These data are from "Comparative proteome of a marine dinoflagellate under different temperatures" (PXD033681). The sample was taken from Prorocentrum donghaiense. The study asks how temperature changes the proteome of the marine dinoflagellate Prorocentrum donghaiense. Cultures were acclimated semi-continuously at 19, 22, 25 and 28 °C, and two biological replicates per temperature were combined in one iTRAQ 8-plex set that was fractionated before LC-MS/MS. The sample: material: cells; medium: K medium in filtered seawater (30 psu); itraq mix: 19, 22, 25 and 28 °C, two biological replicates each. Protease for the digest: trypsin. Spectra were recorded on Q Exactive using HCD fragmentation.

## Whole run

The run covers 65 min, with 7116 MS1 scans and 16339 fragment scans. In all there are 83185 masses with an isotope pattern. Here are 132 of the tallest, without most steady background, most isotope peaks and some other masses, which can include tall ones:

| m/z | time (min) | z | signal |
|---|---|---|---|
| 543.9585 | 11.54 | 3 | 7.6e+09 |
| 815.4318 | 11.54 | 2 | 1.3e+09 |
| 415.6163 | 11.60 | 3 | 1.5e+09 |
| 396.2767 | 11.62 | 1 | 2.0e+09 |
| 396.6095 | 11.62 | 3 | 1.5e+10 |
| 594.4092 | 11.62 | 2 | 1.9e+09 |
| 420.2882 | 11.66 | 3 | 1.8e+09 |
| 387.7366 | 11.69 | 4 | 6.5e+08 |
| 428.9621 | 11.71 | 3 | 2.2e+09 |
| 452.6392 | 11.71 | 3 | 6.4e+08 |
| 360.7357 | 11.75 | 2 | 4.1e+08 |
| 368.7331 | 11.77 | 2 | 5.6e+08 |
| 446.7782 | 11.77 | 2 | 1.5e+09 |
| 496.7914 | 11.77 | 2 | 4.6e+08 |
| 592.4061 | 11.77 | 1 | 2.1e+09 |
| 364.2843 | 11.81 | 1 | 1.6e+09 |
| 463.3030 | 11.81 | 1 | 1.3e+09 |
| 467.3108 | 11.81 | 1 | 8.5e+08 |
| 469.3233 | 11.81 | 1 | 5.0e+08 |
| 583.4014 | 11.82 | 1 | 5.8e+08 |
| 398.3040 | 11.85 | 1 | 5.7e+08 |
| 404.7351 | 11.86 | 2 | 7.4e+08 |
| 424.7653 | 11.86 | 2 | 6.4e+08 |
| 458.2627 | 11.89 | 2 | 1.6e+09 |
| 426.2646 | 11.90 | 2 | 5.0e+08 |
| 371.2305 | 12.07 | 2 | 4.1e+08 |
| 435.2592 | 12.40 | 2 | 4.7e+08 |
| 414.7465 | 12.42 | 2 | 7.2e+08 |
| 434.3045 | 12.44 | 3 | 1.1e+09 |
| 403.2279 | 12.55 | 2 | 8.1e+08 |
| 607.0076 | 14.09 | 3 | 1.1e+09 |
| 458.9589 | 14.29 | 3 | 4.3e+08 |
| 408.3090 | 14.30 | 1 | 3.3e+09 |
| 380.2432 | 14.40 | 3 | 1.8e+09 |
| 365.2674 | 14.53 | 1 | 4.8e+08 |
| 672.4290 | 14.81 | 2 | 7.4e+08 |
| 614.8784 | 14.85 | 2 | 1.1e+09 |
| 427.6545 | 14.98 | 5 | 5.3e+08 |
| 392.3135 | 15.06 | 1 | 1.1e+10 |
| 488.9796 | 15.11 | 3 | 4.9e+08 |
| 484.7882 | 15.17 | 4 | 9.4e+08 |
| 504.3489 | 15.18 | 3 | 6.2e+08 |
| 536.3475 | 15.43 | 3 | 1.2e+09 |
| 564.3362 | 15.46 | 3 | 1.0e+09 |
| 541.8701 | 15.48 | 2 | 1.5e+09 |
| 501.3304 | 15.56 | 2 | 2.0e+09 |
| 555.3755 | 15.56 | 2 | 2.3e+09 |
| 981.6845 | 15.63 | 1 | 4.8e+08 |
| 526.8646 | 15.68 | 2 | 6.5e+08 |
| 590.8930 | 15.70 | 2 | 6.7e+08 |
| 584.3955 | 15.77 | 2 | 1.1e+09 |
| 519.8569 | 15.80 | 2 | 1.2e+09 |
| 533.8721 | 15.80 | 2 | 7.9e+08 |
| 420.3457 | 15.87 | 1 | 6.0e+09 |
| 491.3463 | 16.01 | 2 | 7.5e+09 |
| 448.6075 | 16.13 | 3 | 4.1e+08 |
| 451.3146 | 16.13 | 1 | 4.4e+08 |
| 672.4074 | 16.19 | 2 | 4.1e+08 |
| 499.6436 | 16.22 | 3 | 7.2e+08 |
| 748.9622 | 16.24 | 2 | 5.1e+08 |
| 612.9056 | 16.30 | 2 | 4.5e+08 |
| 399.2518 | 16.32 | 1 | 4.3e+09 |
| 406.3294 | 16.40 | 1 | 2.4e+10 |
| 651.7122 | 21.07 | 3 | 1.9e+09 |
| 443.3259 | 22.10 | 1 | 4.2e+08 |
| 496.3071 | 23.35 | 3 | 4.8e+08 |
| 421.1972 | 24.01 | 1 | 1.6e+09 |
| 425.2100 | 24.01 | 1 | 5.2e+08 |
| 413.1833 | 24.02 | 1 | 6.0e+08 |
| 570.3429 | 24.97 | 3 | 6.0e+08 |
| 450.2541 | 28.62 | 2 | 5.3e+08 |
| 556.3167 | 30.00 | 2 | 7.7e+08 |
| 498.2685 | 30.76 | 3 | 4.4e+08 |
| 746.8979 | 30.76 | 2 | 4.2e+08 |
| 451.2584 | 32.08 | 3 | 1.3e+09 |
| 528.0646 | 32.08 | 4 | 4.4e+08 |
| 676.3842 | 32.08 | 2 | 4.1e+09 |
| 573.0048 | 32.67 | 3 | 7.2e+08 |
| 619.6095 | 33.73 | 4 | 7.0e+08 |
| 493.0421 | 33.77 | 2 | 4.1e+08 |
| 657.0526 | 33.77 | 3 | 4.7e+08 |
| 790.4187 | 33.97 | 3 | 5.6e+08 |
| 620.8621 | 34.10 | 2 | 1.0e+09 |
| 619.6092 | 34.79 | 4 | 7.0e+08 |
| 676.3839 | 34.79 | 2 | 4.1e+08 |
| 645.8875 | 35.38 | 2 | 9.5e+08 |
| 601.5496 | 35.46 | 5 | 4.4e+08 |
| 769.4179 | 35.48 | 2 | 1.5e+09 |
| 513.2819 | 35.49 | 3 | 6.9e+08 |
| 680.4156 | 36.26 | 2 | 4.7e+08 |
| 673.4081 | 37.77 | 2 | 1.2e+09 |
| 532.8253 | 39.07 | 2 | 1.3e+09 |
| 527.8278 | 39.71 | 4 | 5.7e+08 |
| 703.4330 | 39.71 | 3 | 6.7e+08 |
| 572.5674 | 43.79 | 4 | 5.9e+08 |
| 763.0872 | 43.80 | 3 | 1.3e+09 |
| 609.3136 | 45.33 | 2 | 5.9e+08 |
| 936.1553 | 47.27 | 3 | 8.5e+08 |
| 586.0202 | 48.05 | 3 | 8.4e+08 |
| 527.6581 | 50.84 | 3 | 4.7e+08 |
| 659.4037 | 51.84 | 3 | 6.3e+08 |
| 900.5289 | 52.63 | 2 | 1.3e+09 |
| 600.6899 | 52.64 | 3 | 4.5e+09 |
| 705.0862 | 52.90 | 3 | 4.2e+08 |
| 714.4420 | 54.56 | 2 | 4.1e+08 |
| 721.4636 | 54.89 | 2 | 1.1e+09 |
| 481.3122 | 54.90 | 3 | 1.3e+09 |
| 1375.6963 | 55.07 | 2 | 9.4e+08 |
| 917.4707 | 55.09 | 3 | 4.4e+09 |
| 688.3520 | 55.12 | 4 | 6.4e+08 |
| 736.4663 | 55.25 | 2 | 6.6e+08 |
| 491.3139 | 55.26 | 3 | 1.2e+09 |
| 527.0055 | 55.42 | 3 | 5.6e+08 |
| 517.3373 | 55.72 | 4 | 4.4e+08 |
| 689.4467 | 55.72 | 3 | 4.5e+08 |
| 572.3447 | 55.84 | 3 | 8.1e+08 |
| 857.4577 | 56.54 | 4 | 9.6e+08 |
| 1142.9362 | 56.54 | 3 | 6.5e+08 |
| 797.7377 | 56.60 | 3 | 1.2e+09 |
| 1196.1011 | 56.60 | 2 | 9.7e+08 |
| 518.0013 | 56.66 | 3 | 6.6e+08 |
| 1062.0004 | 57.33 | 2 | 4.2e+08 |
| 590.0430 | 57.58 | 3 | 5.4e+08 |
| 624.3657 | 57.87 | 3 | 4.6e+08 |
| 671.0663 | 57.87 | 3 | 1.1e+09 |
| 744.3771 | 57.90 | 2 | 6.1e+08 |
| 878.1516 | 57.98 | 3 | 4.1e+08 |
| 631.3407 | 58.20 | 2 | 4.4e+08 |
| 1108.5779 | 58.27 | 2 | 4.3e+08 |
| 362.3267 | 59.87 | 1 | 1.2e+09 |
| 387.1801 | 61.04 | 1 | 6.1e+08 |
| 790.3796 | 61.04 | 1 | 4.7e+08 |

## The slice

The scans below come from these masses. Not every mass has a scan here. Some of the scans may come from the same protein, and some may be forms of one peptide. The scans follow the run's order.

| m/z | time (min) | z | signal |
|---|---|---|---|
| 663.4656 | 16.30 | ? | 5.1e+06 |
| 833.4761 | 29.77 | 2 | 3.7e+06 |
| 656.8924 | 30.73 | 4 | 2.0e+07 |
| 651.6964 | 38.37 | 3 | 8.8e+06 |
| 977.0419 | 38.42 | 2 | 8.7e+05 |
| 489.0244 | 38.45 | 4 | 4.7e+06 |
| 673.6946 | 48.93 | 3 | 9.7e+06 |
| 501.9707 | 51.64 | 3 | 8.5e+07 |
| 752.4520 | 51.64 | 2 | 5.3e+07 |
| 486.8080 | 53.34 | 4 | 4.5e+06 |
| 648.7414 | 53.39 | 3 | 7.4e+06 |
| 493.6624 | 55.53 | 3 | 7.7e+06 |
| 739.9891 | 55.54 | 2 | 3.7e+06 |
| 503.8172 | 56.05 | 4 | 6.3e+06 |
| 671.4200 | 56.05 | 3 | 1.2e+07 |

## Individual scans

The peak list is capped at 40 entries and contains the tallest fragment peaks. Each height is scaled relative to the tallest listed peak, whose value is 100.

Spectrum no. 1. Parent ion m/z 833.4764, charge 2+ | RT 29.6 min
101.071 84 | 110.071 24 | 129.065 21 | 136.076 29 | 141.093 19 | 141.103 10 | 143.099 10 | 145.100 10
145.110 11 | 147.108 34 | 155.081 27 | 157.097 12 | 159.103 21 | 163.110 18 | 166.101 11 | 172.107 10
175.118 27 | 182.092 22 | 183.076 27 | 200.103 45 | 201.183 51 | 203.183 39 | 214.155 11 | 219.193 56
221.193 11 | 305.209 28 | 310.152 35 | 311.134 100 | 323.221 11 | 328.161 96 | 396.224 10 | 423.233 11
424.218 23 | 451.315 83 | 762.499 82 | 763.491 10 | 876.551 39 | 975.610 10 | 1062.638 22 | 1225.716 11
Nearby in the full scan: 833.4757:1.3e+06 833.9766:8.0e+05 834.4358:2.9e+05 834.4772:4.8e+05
Possible identities:
  QAQIYSVNPTLK(itraq8) (confident)
Source protein: hydroxymethylbilane synthase (PCOR1329_LOCUS19190, A0ABN9RB04, Prorocentrum cordatum)
Peaks accounted for:
101.071 84 = a1 | 110.071 24 = none | 129.065 21 = none | 136.076 29 = imm(Y) | 141.093 19 = none | 141.103 10 = none | 143.099 10 = none | 145.100 10 = none
145.110 11 = none | 147.108 34 = none | 155.081 27 = none | 157.097 12 = none | 159.103 21 = none | 163.110 18 = none | 166.101 11 = none | 172.107 10 = a2
175.118 27 = none | 182.092 22 = b2-H2O | 183.076 27 = b2-NH3 | 200.103 45 = b2 | 201.183 51 = none | 203.183 39 = none | 214.155 11 = none | 219.193 56 = none
221.193 11 = none | 305.209 28 = none | 310.152 35 = b3-H2O | 311.134 100 = b3-NH3 | 323.221 11 = none | 328.161 96 = b3 | 396.224 10 = none | 423.233 11 = b4-H2O
424.218 23 = b4-NH3 | 451.315 83 = y1 | 762.499 82 = y4 | 763.491 10 = none | 876.551 39 = y5 | 975.610 10 = y6 | 1062.638 22 = y7 | 1225.716 11 = y8

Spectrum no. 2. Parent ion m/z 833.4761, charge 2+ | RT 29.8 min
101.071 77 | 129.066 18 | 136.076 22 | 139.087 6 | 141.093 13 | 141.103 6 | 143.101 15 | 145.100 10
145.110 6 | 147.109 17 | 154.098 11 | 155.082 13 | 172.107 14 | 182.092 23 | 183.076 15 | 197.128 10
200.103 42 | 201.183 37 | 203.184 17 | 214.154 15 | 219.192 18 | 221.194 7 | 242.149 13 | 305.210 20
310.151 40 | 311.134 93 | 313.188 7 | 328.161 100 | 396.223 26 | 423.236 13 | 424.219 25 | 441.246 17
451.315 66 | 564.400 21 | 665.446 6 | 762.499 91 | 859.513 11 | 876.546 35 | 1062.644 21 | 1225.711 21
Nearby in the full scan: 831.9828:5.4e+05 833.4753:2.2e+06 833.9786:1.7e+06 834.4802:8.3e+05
The same precursor as scan 1 and at about the same time. Shared peaks include scan 1's b2, b3, y1, y4, y5, y7 and y8.
Possible identities:
  QAQIYSVNPTLK(itraq8) (confident)
Source protein: hydroxymethylbilane synthase (PCOR1329_LOCUS19190, A0ABN9RB04, Prorocentrum cordatum)
Peaks accounted for:
101.071 77 = a1 | 129.066 18 = none | 136.076 22 = imm(Y) | 139.087 6 = none | 141.093 13 = none | 141.103 6 = none | 143.101 15 = none | 145.100 10 = none
145.110 6 = none | 147.109 17 = none | 154.098 11 = none | 155.082 13 = none | 172.107 14 = a2 | 182.092 23 = b2-H2O | 183.076 15 = b2-NH3 | 197.128 10 = none
200.103 42 = b2 | 201.183 37 = none | 203.184 17 = none | 214.154 15 = internal QI-CO | 219.192 18 = none | 221.194 7 = none | 242.149 13 = internal QI | 305.210 20 = cleaved tag
310.151 40 = b3-H2O | 311.134 93 = b3-NH3 | 313.188 7 = internal AQI | 328.161 100 = b3 | 396.223 26 = none | 423.236 13 = b4-H2O | 424.219 25 = b4-NH3 | 441.246 17 = b4
451.315 66 = y1 | 564.400 21 = y2 | 665.446 6 = y3 | 762.499 91 = y4 | 859.513 11 = y5-NH3 | 876.546 35 = y5 | 1062.644 21 = y7 | 1225.711 21 = y8

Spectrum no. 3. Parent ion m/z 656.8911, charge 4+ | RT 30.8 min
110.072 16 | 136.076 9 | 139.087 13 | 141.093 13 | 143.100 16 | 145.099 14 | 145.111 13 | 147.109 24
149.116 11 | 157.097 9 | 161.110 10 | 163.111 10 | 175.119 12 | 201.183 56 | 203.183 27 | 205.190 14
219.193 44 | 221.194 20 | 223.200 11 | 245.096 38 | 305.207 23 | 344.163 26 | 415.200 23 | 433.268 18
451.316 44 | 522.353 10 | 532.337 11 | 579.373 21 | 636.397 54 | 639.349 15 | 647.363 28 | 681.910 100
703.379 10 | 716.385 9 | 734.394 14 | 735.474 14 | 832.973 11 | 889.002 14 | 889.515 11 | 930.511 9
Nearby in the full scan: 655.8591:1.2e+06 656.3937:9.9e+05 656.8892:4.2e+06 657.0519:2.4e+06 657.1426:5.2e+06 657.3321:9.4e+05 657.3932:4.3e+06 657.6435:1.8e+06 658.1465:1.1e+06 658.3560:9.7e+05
Possible identities:
  (itraq8)-GAVDNPVK(itraq8)PM(ox)AAIVGGAK(itraq8) picked at isotope +1 (leaning)
Source protein: Phosphoglycerate kinase (PCOR1329_LOCUS10514, A0ABN9QEV2, Prorocentrum cordatum), if the peptide is right
Peaks accounted for:
110.072 16 = none | 136.076 9 = none | 139.087 13 = none | 141.093 13 = none | 143.100 16 = none | 145.099 14 = none | 145.111 13 = none | 147.109 24 = none
149.116 11 = none | 157.097 9 = none | 161.110 10 = none | 163.111 10 = none | 175.119 12 = none | 201.183 56 = none | 203.183 27 = none | 205.190 14 = none
219.193 44 = none | 221.194 20 = none | 223.200 11 = none | 245.096 38 = none | 305.207 23 = none | 344.163 26 = none | 415.200 23 = none | 433.268 18 = b2
451.316 44 = y1 | 522.353 10 = y2 | 532.337 11 = b3 | 579.373 21 = y3 | 636.397 54 = y4 | 639.349 15 = none | 647.363 28 = b4 | 681.910 100 = none
703.379 10 = none | 716.385 9 = none | 734.394 14 = none | 735.474 14 = none | 832.973 11 = none | 889.002 14 = none | 889.515 11 = none | 930.511 9 = none

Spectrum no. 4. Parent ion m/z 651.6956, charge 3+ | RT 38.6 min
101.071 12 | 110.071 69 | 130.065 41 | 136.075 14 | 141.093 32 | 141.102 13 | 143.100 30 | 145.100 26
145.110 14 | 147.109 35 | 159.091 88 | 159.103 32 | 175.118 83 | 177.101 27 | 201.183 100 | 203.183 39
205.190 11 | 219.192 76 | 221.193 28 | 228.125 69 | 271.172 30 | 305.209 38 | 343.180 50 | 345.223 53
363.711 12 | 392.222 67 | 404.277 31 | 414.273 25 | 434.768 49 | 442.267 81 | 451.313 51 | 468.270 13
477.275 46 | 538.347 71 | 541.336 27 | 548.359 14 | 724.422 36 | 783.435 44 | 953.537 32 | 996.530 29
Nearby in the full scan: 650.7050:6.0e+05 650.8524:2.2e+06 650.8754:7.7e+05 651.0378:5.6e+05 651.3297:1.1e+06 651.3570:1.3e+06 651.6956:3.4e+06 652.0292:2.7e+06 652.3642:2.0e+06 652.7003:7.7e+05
Possible identities:
  (itraq8)-HVAGGGLGFEWSK(itraq8) (fairly confident)
Source protein: Dolichol-phosphate mannosyltransferase subunit 1 (PCOR1329_LOCUS75225, A0ABN9XBG0, Prorocentrum cordatum)
Peaks accounted for:
101.071 12 = none | 110.071 69 = imm(H) | 130.065 41 = none | 136.075 14 = none | 141.093 32 = none | 141.102 13 = none | 143.100 30 = none | 145.100 26 = none
145.110 14 = none | 147.109 35 = none | 159.091 88 = imm(W) | 159.103 32 = none | 175.118 83 = none | 177.101 27 = none | 201.183 100 = none | 203.183 39 = none
205.190 11 = none | 219.192 76 = none | 221.193 28 = none | 228.125 69 = none | 271.172 30 = b2^2+ | 305.209 38 = cleaved tag | 343.180 50 = none | 345.223 53 = none
363.711 12 = b5^2+ | 392.222 67 = b6^2+ | 404.277 31 = none | 414.273 25 = a1 | 434.768 49 = none | 442.267 81 = b1 | 451.313 51 = y1 | 468.270 13 = b8-H2O^2+
477.275 46 = b8^2+ | 538.347 71 = y2 | 541.336 27 = b2 | 548.359 14 = none | 724.422 36 = y3 | 783.435 44 = b6 | 953.537 32 = b8 | 996.530 29 = none

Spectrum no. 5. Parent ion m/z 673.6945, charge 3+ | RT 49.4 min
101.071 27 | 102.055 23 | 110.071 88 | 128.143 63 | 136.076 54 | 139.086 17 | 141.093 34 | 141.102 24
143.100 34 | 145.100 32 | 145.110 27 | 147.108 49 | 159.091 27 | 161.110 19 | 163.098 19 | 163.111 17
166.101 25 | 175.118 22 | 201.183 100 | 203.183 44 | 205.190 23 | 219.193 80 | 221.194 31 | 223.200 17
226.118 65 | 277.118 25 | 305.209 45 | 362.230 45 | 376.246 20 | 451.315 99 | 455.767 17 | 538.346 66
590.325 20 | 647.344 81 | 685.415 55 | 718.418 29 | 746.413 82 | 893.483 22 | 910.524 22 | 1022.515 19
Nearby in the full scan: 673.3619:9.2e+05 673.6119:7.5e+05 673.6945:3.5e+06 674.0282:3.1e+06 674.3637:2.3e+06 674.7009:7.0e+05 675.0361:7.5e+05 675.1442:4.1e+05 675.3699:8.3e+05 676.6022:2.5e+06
Possible identities:
  (itraq8)-GPMGVFESPQFSK(itraq8) (confident)
Source protein: Phosphoglycerate kinase (PCOR1329_LOCUS10514, A0ABN9QEV2, Prorocentrum cordatum)
Peaks accounted for:
101.071 27 = imm(Q) | 102.055 23 = imm(E) | 110.071 88 = none | 128.143 63 = none | 136.076 54 = none | 139.086 17 = none | 141.093 34 = none | 141.102 24 = none
143.100 34 = none | 145.100 32 = none | 145.110 27 = none | 147.108 49 = none | 159.091 27 = none | 161.110 19 = none | 163.098 19 = none | 163.111 17 = none
166.101 25 = none | 175.118 22 = none | 201.183 100 = none | 203.183 44 = none | 205.190 23 = none | 219.193 80 = none | 221.194 31 = none | 223.200 17 = none
226.118 65 = none | 277.118 25 = none | 305.209 45 = cleaved tag | 362.230 45 = b1 | 376.246 20 = none | 451.315 99 = y1 | 455.767 17 = y5^2+ | 538.346 66 = y2
590.325 20 = b3 | 647.344 81 = b4 | 685.415 55 = y3 | 718.418 29 = a5 | 746.413 82 = b5 | 893.483 22 = b6 | 910.524 22 = y5 | 1022.515 19 = b7

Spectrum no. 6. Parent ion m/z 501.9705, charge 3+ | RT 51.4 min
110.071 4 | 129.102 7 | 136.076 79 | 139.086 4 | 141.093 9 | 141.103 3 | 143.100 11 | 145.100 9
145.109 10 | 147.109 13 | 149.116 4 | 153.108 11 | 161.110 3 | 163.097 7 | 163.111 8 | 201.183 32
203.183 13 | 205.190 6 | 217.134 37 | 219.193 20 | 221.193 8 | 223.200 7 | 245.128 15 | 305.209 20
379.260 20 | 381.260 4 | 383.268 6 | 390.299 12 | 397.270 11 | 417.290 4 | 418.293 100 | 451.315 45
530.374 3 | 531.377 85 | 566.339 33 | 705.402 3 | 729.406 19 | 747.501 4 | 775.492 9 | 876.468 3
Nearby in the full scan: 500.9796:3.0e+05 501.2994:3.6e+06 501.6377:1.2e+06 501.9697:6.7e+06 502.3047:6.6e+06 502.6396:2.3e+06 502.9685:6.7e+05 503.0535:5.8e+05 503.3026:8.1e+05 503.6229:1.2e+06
Possible identities:
  (itraq8)-LLPFYDK(itraq8) (fairly confident)
Source protein: a variant or close relative of 40S ribosomal protein S6 (PCOR1329_LOCUS43724, A0ABN9TZ32, Prorocentrum cordatum)
Peaks accounted for:
110.071 4 = none | 129.102 7 = none | 136.076 79 = imm(Y) | 139.086 4 = none | 141.093 9 = none | 141.103 3 = none | 143.100 11 = none | 145.100 9 = none
145.109 10 = none | 147.109 13 = none | 149.116 4 = none | 153.108 11 = none | 161.110 3 = none | 163.097 7 = none | 163.111 8 = none | 201.183 32 = none
203.183 13 = none | 205.190 6 = none | 217.134 37 = internal PF-CO | 219.193 20 = none | 221.193 8 = none | 223.200 7 = none | 245.128 15 = internal PF | 305.209 20 = cleaved tag
379.260 20 = none | 381.260 4 = none | 383.268 6 = none | 390.299 12 = a1 | 397.270 11 = none | 417.290 4 = none | 418.293 100 = b1 | 451.315 45 = y1
530.374 3 = none | 531.377 85 = b2 | 566.339 33 = y2 | 705.402 3 = none | 729.406 19 = y3 | 747.501 4 = a4 | 775.492 9 = b4 | 876.468 3 = y4

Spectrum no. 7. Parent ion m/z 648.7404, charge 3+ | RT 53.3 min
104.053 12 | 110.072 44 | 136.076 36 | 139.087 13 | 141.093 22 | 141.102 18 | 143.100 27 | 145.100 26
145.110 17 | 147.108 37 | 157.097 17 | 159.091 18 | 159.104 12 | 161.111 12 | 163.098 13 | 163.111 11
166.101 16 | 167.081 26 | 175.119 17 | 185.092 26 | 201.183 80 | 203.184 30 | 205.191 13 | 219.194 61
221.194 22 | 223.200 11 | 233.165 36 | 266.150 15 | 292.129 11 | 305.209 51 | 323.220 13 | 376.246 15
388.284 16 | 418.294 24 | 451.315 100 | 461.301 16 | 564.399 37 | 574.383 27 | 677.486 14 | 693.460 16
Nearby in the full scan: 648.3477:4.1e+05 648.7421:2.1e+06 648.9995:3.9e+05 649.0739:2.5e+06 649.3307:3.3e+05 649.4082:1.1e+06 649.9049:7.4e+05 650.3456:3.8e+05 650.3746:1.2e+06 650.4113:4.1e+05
Possible identities:
  FLK(itraq8)PSVSGFLLK(itraq8) (tentative)
Source protein: Phosphoglycerate kinase (PCOR1329_LOCUS10514, A0ABN9QEV2, Prorocentrum cordatum), if the peptide is right
Peaks accounted for:
104.053 12 = none | 110.072 44 = none | 136.076 36 = none | 139.087 13 = none | 141.093 22 = none | 141.102 18 = none | 143.100 27 = none | 145.100 26 = none
145.110 17 = none | 147.108 37 = none | 157.097 17 = none | 159.091 18 = none | 159.104 12 = none | 161.111 12 = none | 163.098 13 = none | 163.111 11 = none
166.101 16 = none | 167.081 26 = none | 175.119 17 = none | 185.092 26 = none | 201.183 80 = none | 203.184 30 = none | 205.191 13 = none | 219.194 61 = none
221.194 22 = none | 223.200 11 = none | 233.165 36 = a2 | 266.150 15 = none | 292.129 11 = none | 305.209 51 = none | 323.220 13 = none | 376.246 15 = none
388.284 16 = none | 418.294 24 = none | 451.315 100 = y1 | 461.301 16 = none | 564.399 37 = y2 | 574.383 27 = none | 677.486 14 = y3 | 693.460 16 = b3

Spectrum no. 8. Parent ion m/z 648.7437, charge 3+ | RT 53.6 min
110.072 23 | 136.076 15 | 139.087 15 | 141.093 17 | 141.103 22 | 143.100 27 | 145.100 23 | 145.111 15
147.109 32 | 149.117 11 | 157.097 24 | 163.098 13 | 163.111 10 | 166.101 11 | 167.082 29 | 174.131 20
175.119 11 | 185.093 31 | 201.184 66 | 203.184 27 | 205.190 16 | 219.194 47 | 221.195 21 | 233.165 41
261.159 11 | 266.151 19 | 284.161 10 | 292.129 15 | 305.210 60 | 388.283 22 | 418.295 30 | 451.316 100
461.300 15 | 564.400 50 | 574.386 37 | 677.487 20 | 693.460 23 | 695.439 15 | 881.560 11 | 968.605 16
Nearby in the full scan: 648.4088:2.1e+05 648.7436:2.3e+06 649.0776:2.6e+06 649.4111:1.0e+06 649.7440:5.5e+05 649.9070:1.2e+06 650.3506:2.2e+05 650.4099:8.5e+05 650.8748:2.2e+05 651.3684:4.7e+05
Possible identities:
  FLK(itraq8)PSVSGFLLK(itraq8) (confident)
Source protein: Phosphoglycerate kinase (PCOR1329_LOCUS10514, A0ABN9QEV2, Prorocentrum cordatum)
Peaks accounted for:
110.072 23 = none | 136.076 15 = none | 139.087 15 = none | 141.093 17 = none | 141.103 22 = none | 143.100 27 = none | 145.100 23 = none | 145.111 15 = none
147.109 32 = none | 149.117 11 = none | 157.097 24 = none | 163.098 13 = none | 163.111 10 = none | 166.101 11 = none | 167.082 29 = none | 174.131 20 = none
175.119 11 = none | 185.093 31 = none | 201.184 66 = none | 203.184 27 = none | 205.190 16 = none | 219.194 47 = none | 221.195 21 = none | 233.165 41 = a2
261.159 11 = b2 | 266.151 19 = internal PSV-H2O | 284.161 10 = internal PSV | 292.129 15 = internal SGF | 305.210 60 = cleaved tag | 388.283 22 = none | 418.295 30 = none | 451.316 100 = y1
461.300 15 = none | 564.400 50 = y2 | 574.386 37 = none | 677.487 20 = y3 | 693.460 23 = b3 | 695.439 15 = none | 881.560 11 = none | 968.605 16 = y6

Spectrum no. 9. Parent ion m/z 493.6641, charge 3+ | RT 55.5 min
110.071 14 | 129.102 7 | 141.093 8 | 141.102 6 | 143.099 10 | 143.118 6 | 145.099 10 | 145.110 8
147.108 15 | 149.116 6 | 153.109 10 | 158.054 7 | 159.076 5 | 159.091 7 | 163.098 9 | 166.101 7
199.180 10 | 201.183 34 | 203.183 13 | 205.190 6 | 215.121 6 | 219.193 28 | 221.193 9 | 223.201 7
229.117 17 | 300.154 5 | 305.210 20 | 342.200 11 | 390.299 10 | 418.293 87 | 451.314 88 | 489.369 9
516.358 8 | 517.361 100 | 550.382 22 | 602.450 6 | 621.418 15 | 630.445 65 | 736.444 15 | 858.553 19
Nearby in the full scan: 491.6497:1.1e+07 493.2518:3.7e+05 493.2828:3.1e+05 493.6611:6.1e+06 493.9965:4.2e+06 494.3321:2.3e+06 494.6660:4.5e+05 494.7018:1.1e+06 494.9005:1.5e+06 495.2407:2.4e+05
Possible identities:
  (itraq8)-LVLIDAVK(itraq8) (confident)
Source protein: PH domain-containing protein (PCOR1329_LOCUS17705, A0ABN9R586, Prorocentrum cordatum)
Peaks accounted for:
110.071 14 = none | 129.102 7 = none | 141.093 8 = none | 141.102 6 = none | 143.099 10 = none | 143.118 6 = none | 145.099 10 = none | 145.110 8 = none
147.108 15 = none | 149.116 6 = none | 153.109 10 = none | 158.054 7 = none | 159.076 5 = none | 159.091 7 = none | 163.098 9 = none | 166.101 7 = none
199.180 10 = none | 201.183 34 = none | 203.183 13 = none | 205.190 6 = none | 215.121 6 = none | 219.193 28 = none | 221.193 9 = none | 223.201 7 = none
229.117 17 = internal ID | 300.154 5 = internal IDA | 305.210 20 = cleaved tag | 342.200 11 = internal LID | 390.299 10 = a1 | 418.293 87 = b1 | 451.314 88 = y1 | 489.369 9 = a2
516.358 8 = none | 517.361 100 = b2 | 550.382 22 = y2 | 602.450 6 = a3 | 621.418 15 = y3 | 630.445 65 = b3 | 736.444 15 = y4 | 858.553 19 = b5

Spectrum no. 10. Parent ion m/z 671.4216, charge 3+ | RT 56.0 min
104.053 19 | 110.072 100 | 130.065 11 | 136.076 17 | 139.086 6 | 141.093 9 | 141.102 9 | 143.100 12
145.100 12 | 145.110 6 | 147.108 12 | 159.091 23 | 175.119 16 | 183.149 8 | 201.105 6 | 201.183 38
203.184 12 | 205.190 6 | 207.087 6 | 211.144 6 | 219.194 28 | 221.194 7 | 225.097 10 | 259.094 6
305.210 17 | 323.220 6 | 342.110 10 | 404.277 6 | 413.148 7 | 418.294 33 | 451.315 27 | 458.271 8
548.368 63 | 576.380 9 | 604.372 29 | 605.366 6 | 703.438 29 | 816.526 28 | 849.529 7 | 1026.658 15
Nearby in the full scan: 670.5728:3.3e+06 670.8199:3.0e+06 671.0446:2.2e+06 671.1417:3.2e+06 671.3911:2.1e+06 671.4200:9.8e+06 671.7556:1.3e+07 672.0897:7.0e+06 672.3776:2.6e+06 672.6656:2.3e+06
Possible identities:
  (itraq8)-LWVLPLHSTLPK(itraq8) (confident)
Source protein: RNA helicase (PCOR1329_LOCUS64937, A0ABN9WC76, Prorocentrum cordatum)
Peaks accounted for:
104.053 19 = none | 110.072 100 = imm(H) | 130.065 11 = none | 136.076 17 = none | 139.086 6 = none | 141.093 9 = none | 141.102 9 = none | 143.100 12 = none
145.100 12 = none | 145.110 6 = none | 147.108 12 = none | 159.091 23 = imm(W) | 175.119 16 = none | 183.149 8 = internal LP-CO | 201.105 6 = none | 201.183 38 = none
203.184 12 = none | 205.190 6 = none | 207.087 6 = internal HS-H2O | 211.144 6 = internal LP | 219.194 28 = none | 221.194 7 = none | 225.097 10 = internal HS | 259.094 6 = none
305.210 17 = cleaved tag | 323.220 6 = none | 342.110 10 = none | 404.277 6 = none | 413.148 7 = none | 418.294 33 = b1 | 451.315 27 = y1 | 458.271 8 = none
548.368 63 = y2 | 576.380 9 = a2 | 604.372 29 = b2 | 605.366 6 = none | 703.438 29 = b3 | 816.526 28 = b4 | 849.529 7 = y5 | 1026.658 15 = b6

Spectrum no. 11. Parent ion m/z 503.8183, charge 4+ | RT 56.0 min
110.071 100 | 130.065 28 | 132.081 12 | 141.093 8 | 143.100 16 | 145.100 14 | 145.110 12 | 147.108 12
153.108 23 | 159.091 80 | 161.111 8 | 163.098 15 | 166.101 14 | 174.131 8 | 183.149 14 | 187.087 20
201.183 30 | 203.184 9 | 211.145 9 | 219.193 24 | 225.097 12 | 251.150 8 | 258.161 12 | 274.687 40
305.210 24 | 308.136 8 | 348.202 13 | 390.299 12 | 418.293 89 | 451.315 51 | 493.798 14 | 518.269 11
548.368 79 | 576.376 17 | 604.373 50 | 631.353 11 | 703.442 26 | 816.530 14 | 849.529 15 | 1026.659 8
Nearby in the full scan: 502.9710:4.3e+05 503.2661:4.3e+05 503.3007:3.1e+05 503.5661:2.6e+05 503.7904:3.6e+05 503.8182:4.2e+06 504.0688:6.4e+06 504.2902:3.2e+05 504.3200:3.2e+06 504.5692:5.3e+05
The same neutral mass as scan 10, in a different charge state and at about the same time. Shared peaks include that scan's b1, b2, b3, b4, b6, y1, y2 and y5.
Possible identities:
  (itraq8)-LWVLPLHSTLPK(itraq8) (confident)
Source protein: RNA helicase (PCOR1329_LOCUS64937, A0ABN9WC76, Prorocentrum cordatum)
Peaks accounted for:
110.071 100 = imm(H) | 130.065 28 = none | 132.081 12 = none | 141.093 8 = none | 143.100 16 = none | 145.100 14 = none | 145.110 12 = none | 147.108 12 = none
153.108 23 = none | 159.091 80 = imm(W) | 161.111 8 = none | 163.098 15 = none | 166.101 14 = none | 174.131 8 = none | 183.149 14 = internal LP-CO | 187.087 20 = none
201.183 30 = none | 203.184 9 = none | 211.145 9 = internal LP | 219.193 24 = none | 225.097 12 = internal HS | 251.150 8 = internal LH | 258.161 12 = none | 274.687 40 = y2^2+
305.210 24 = cleaved tag | 308.136 8 = none | 348.202 13 = internal PLH | 390.299 12 = a1 | 418.293 89 = b1 | 451.315 51 = y1 | 493.798 14 = y6^2+ | 518.269 11 = none
548.368 79 = y2 | 576.376 17 = a2 | 604.373 50 = b2 | 631.353 11 = none | 703.442 26 = b3 | 816.530 14 = b4 | 849.529 15 = y5 | 1026.659 8 = b6

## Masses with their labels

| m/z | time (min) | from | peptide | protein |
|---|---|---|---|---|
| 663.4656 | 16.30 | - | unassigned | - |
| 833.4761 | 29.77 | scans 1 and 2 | QAQIYSVNPTLK(itraq8) | hydroxymethylbilane synthase (A0ABN9RB04) |
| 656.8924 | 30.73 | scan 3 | (itraq8)-GAVDNPVK(itraq8)PM(ox)AAIVGGAK(itraq8) picked at isotope +1 (uncertain) | Phosphoglycerate kinase (A0ABN9QEV2), if the peptide is right |
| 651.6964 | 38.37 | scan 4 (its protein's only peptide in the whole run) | (itraq8)-HVAGGGLGFEWSK(itraq8) | Dolichol-phosphate mannosyltransferase subunit 1 (A0ABN9XBG0) (rests on one peptide) |
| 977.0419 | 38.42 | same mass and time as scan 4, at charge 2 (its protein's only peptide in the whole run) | (itraq8)-HVAGGGLGFEWSK(itraq8) | Dolichol-phosphate mannosyltransferase subunit 1 (A0ABN9XBG0) (rests on one peptide) |
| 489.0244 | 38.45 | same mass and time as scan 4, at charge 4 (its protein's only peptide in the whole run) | (itraq8)-HVAGGGLGFEWSK(itraq8) | Dolichol-phosphate mannosyltransferase subunit 1 (A0ABN9XBG0) (rests on one peptide) |
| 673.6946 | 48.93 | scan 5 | (itraq8)-GPMGVFESPQFSK(itraq8) | Phosphoglycerate kinase (A0ABN9QEV2) |
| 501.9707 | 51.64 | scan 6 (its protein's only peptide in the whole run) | (itraq8)-LLPFYDK(itraq8) | a variant or close relative of 40S ribosomal protein S6 (A0ABN9TZ32) (rests on one peptide) |
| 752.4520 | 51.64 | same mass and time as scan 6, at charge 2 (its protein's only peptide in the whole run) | (itraq8)-LLPFYDK(itraq8) | a variant or close relative of 40S ribosomal protein S6 (A0ABN9TZ32) (rests on one peptide) |
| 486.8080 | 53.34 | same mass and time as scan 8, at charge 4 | FLK(itraq8)PSVSGFLLK(itraq8) | Phosphoglycerate kinase (A0ABN9QEV2) |
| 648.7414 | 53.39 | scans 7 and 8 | FLK(itraq8)PSVSGFLLK(itraq8) | Phosphoglycerate kinase (A0ABN9QEV2) |
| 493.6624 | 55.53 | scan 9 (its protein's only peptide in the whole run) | (itraq8)-LVLIDAVK(itraq8) | PH domain-containing protein (A0ABN9R586) (rests on one peptide) |
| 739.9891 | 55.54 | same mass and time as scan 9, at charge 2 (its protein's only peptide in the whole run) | (itraq8)-LVLIDAVK(itraq8) | PH domain-containing protein (A0ABN9R586) (rests on one peptide) |
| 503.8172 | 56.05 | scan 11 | (itraq8)-LWVLPLHSTLPK(itraq8) | RNA helicase (A0ABN9WC76) |
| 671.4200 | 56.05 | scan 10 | (itraq8)-LWVLPLHSTLPK(itraq8) | RNA helicase (A0ABN9WC76) |

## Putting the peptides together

- Scans 5 and 8: 2 peptides of Phosphoglycerate kinase (PCOR1329_LOCUS10514, A0ABN9QEV2, Prorocentrum cordatum). These scans cover residues 161-173 and 429-440 of its 2367 residues. Scans 3 and 7 may belong here too.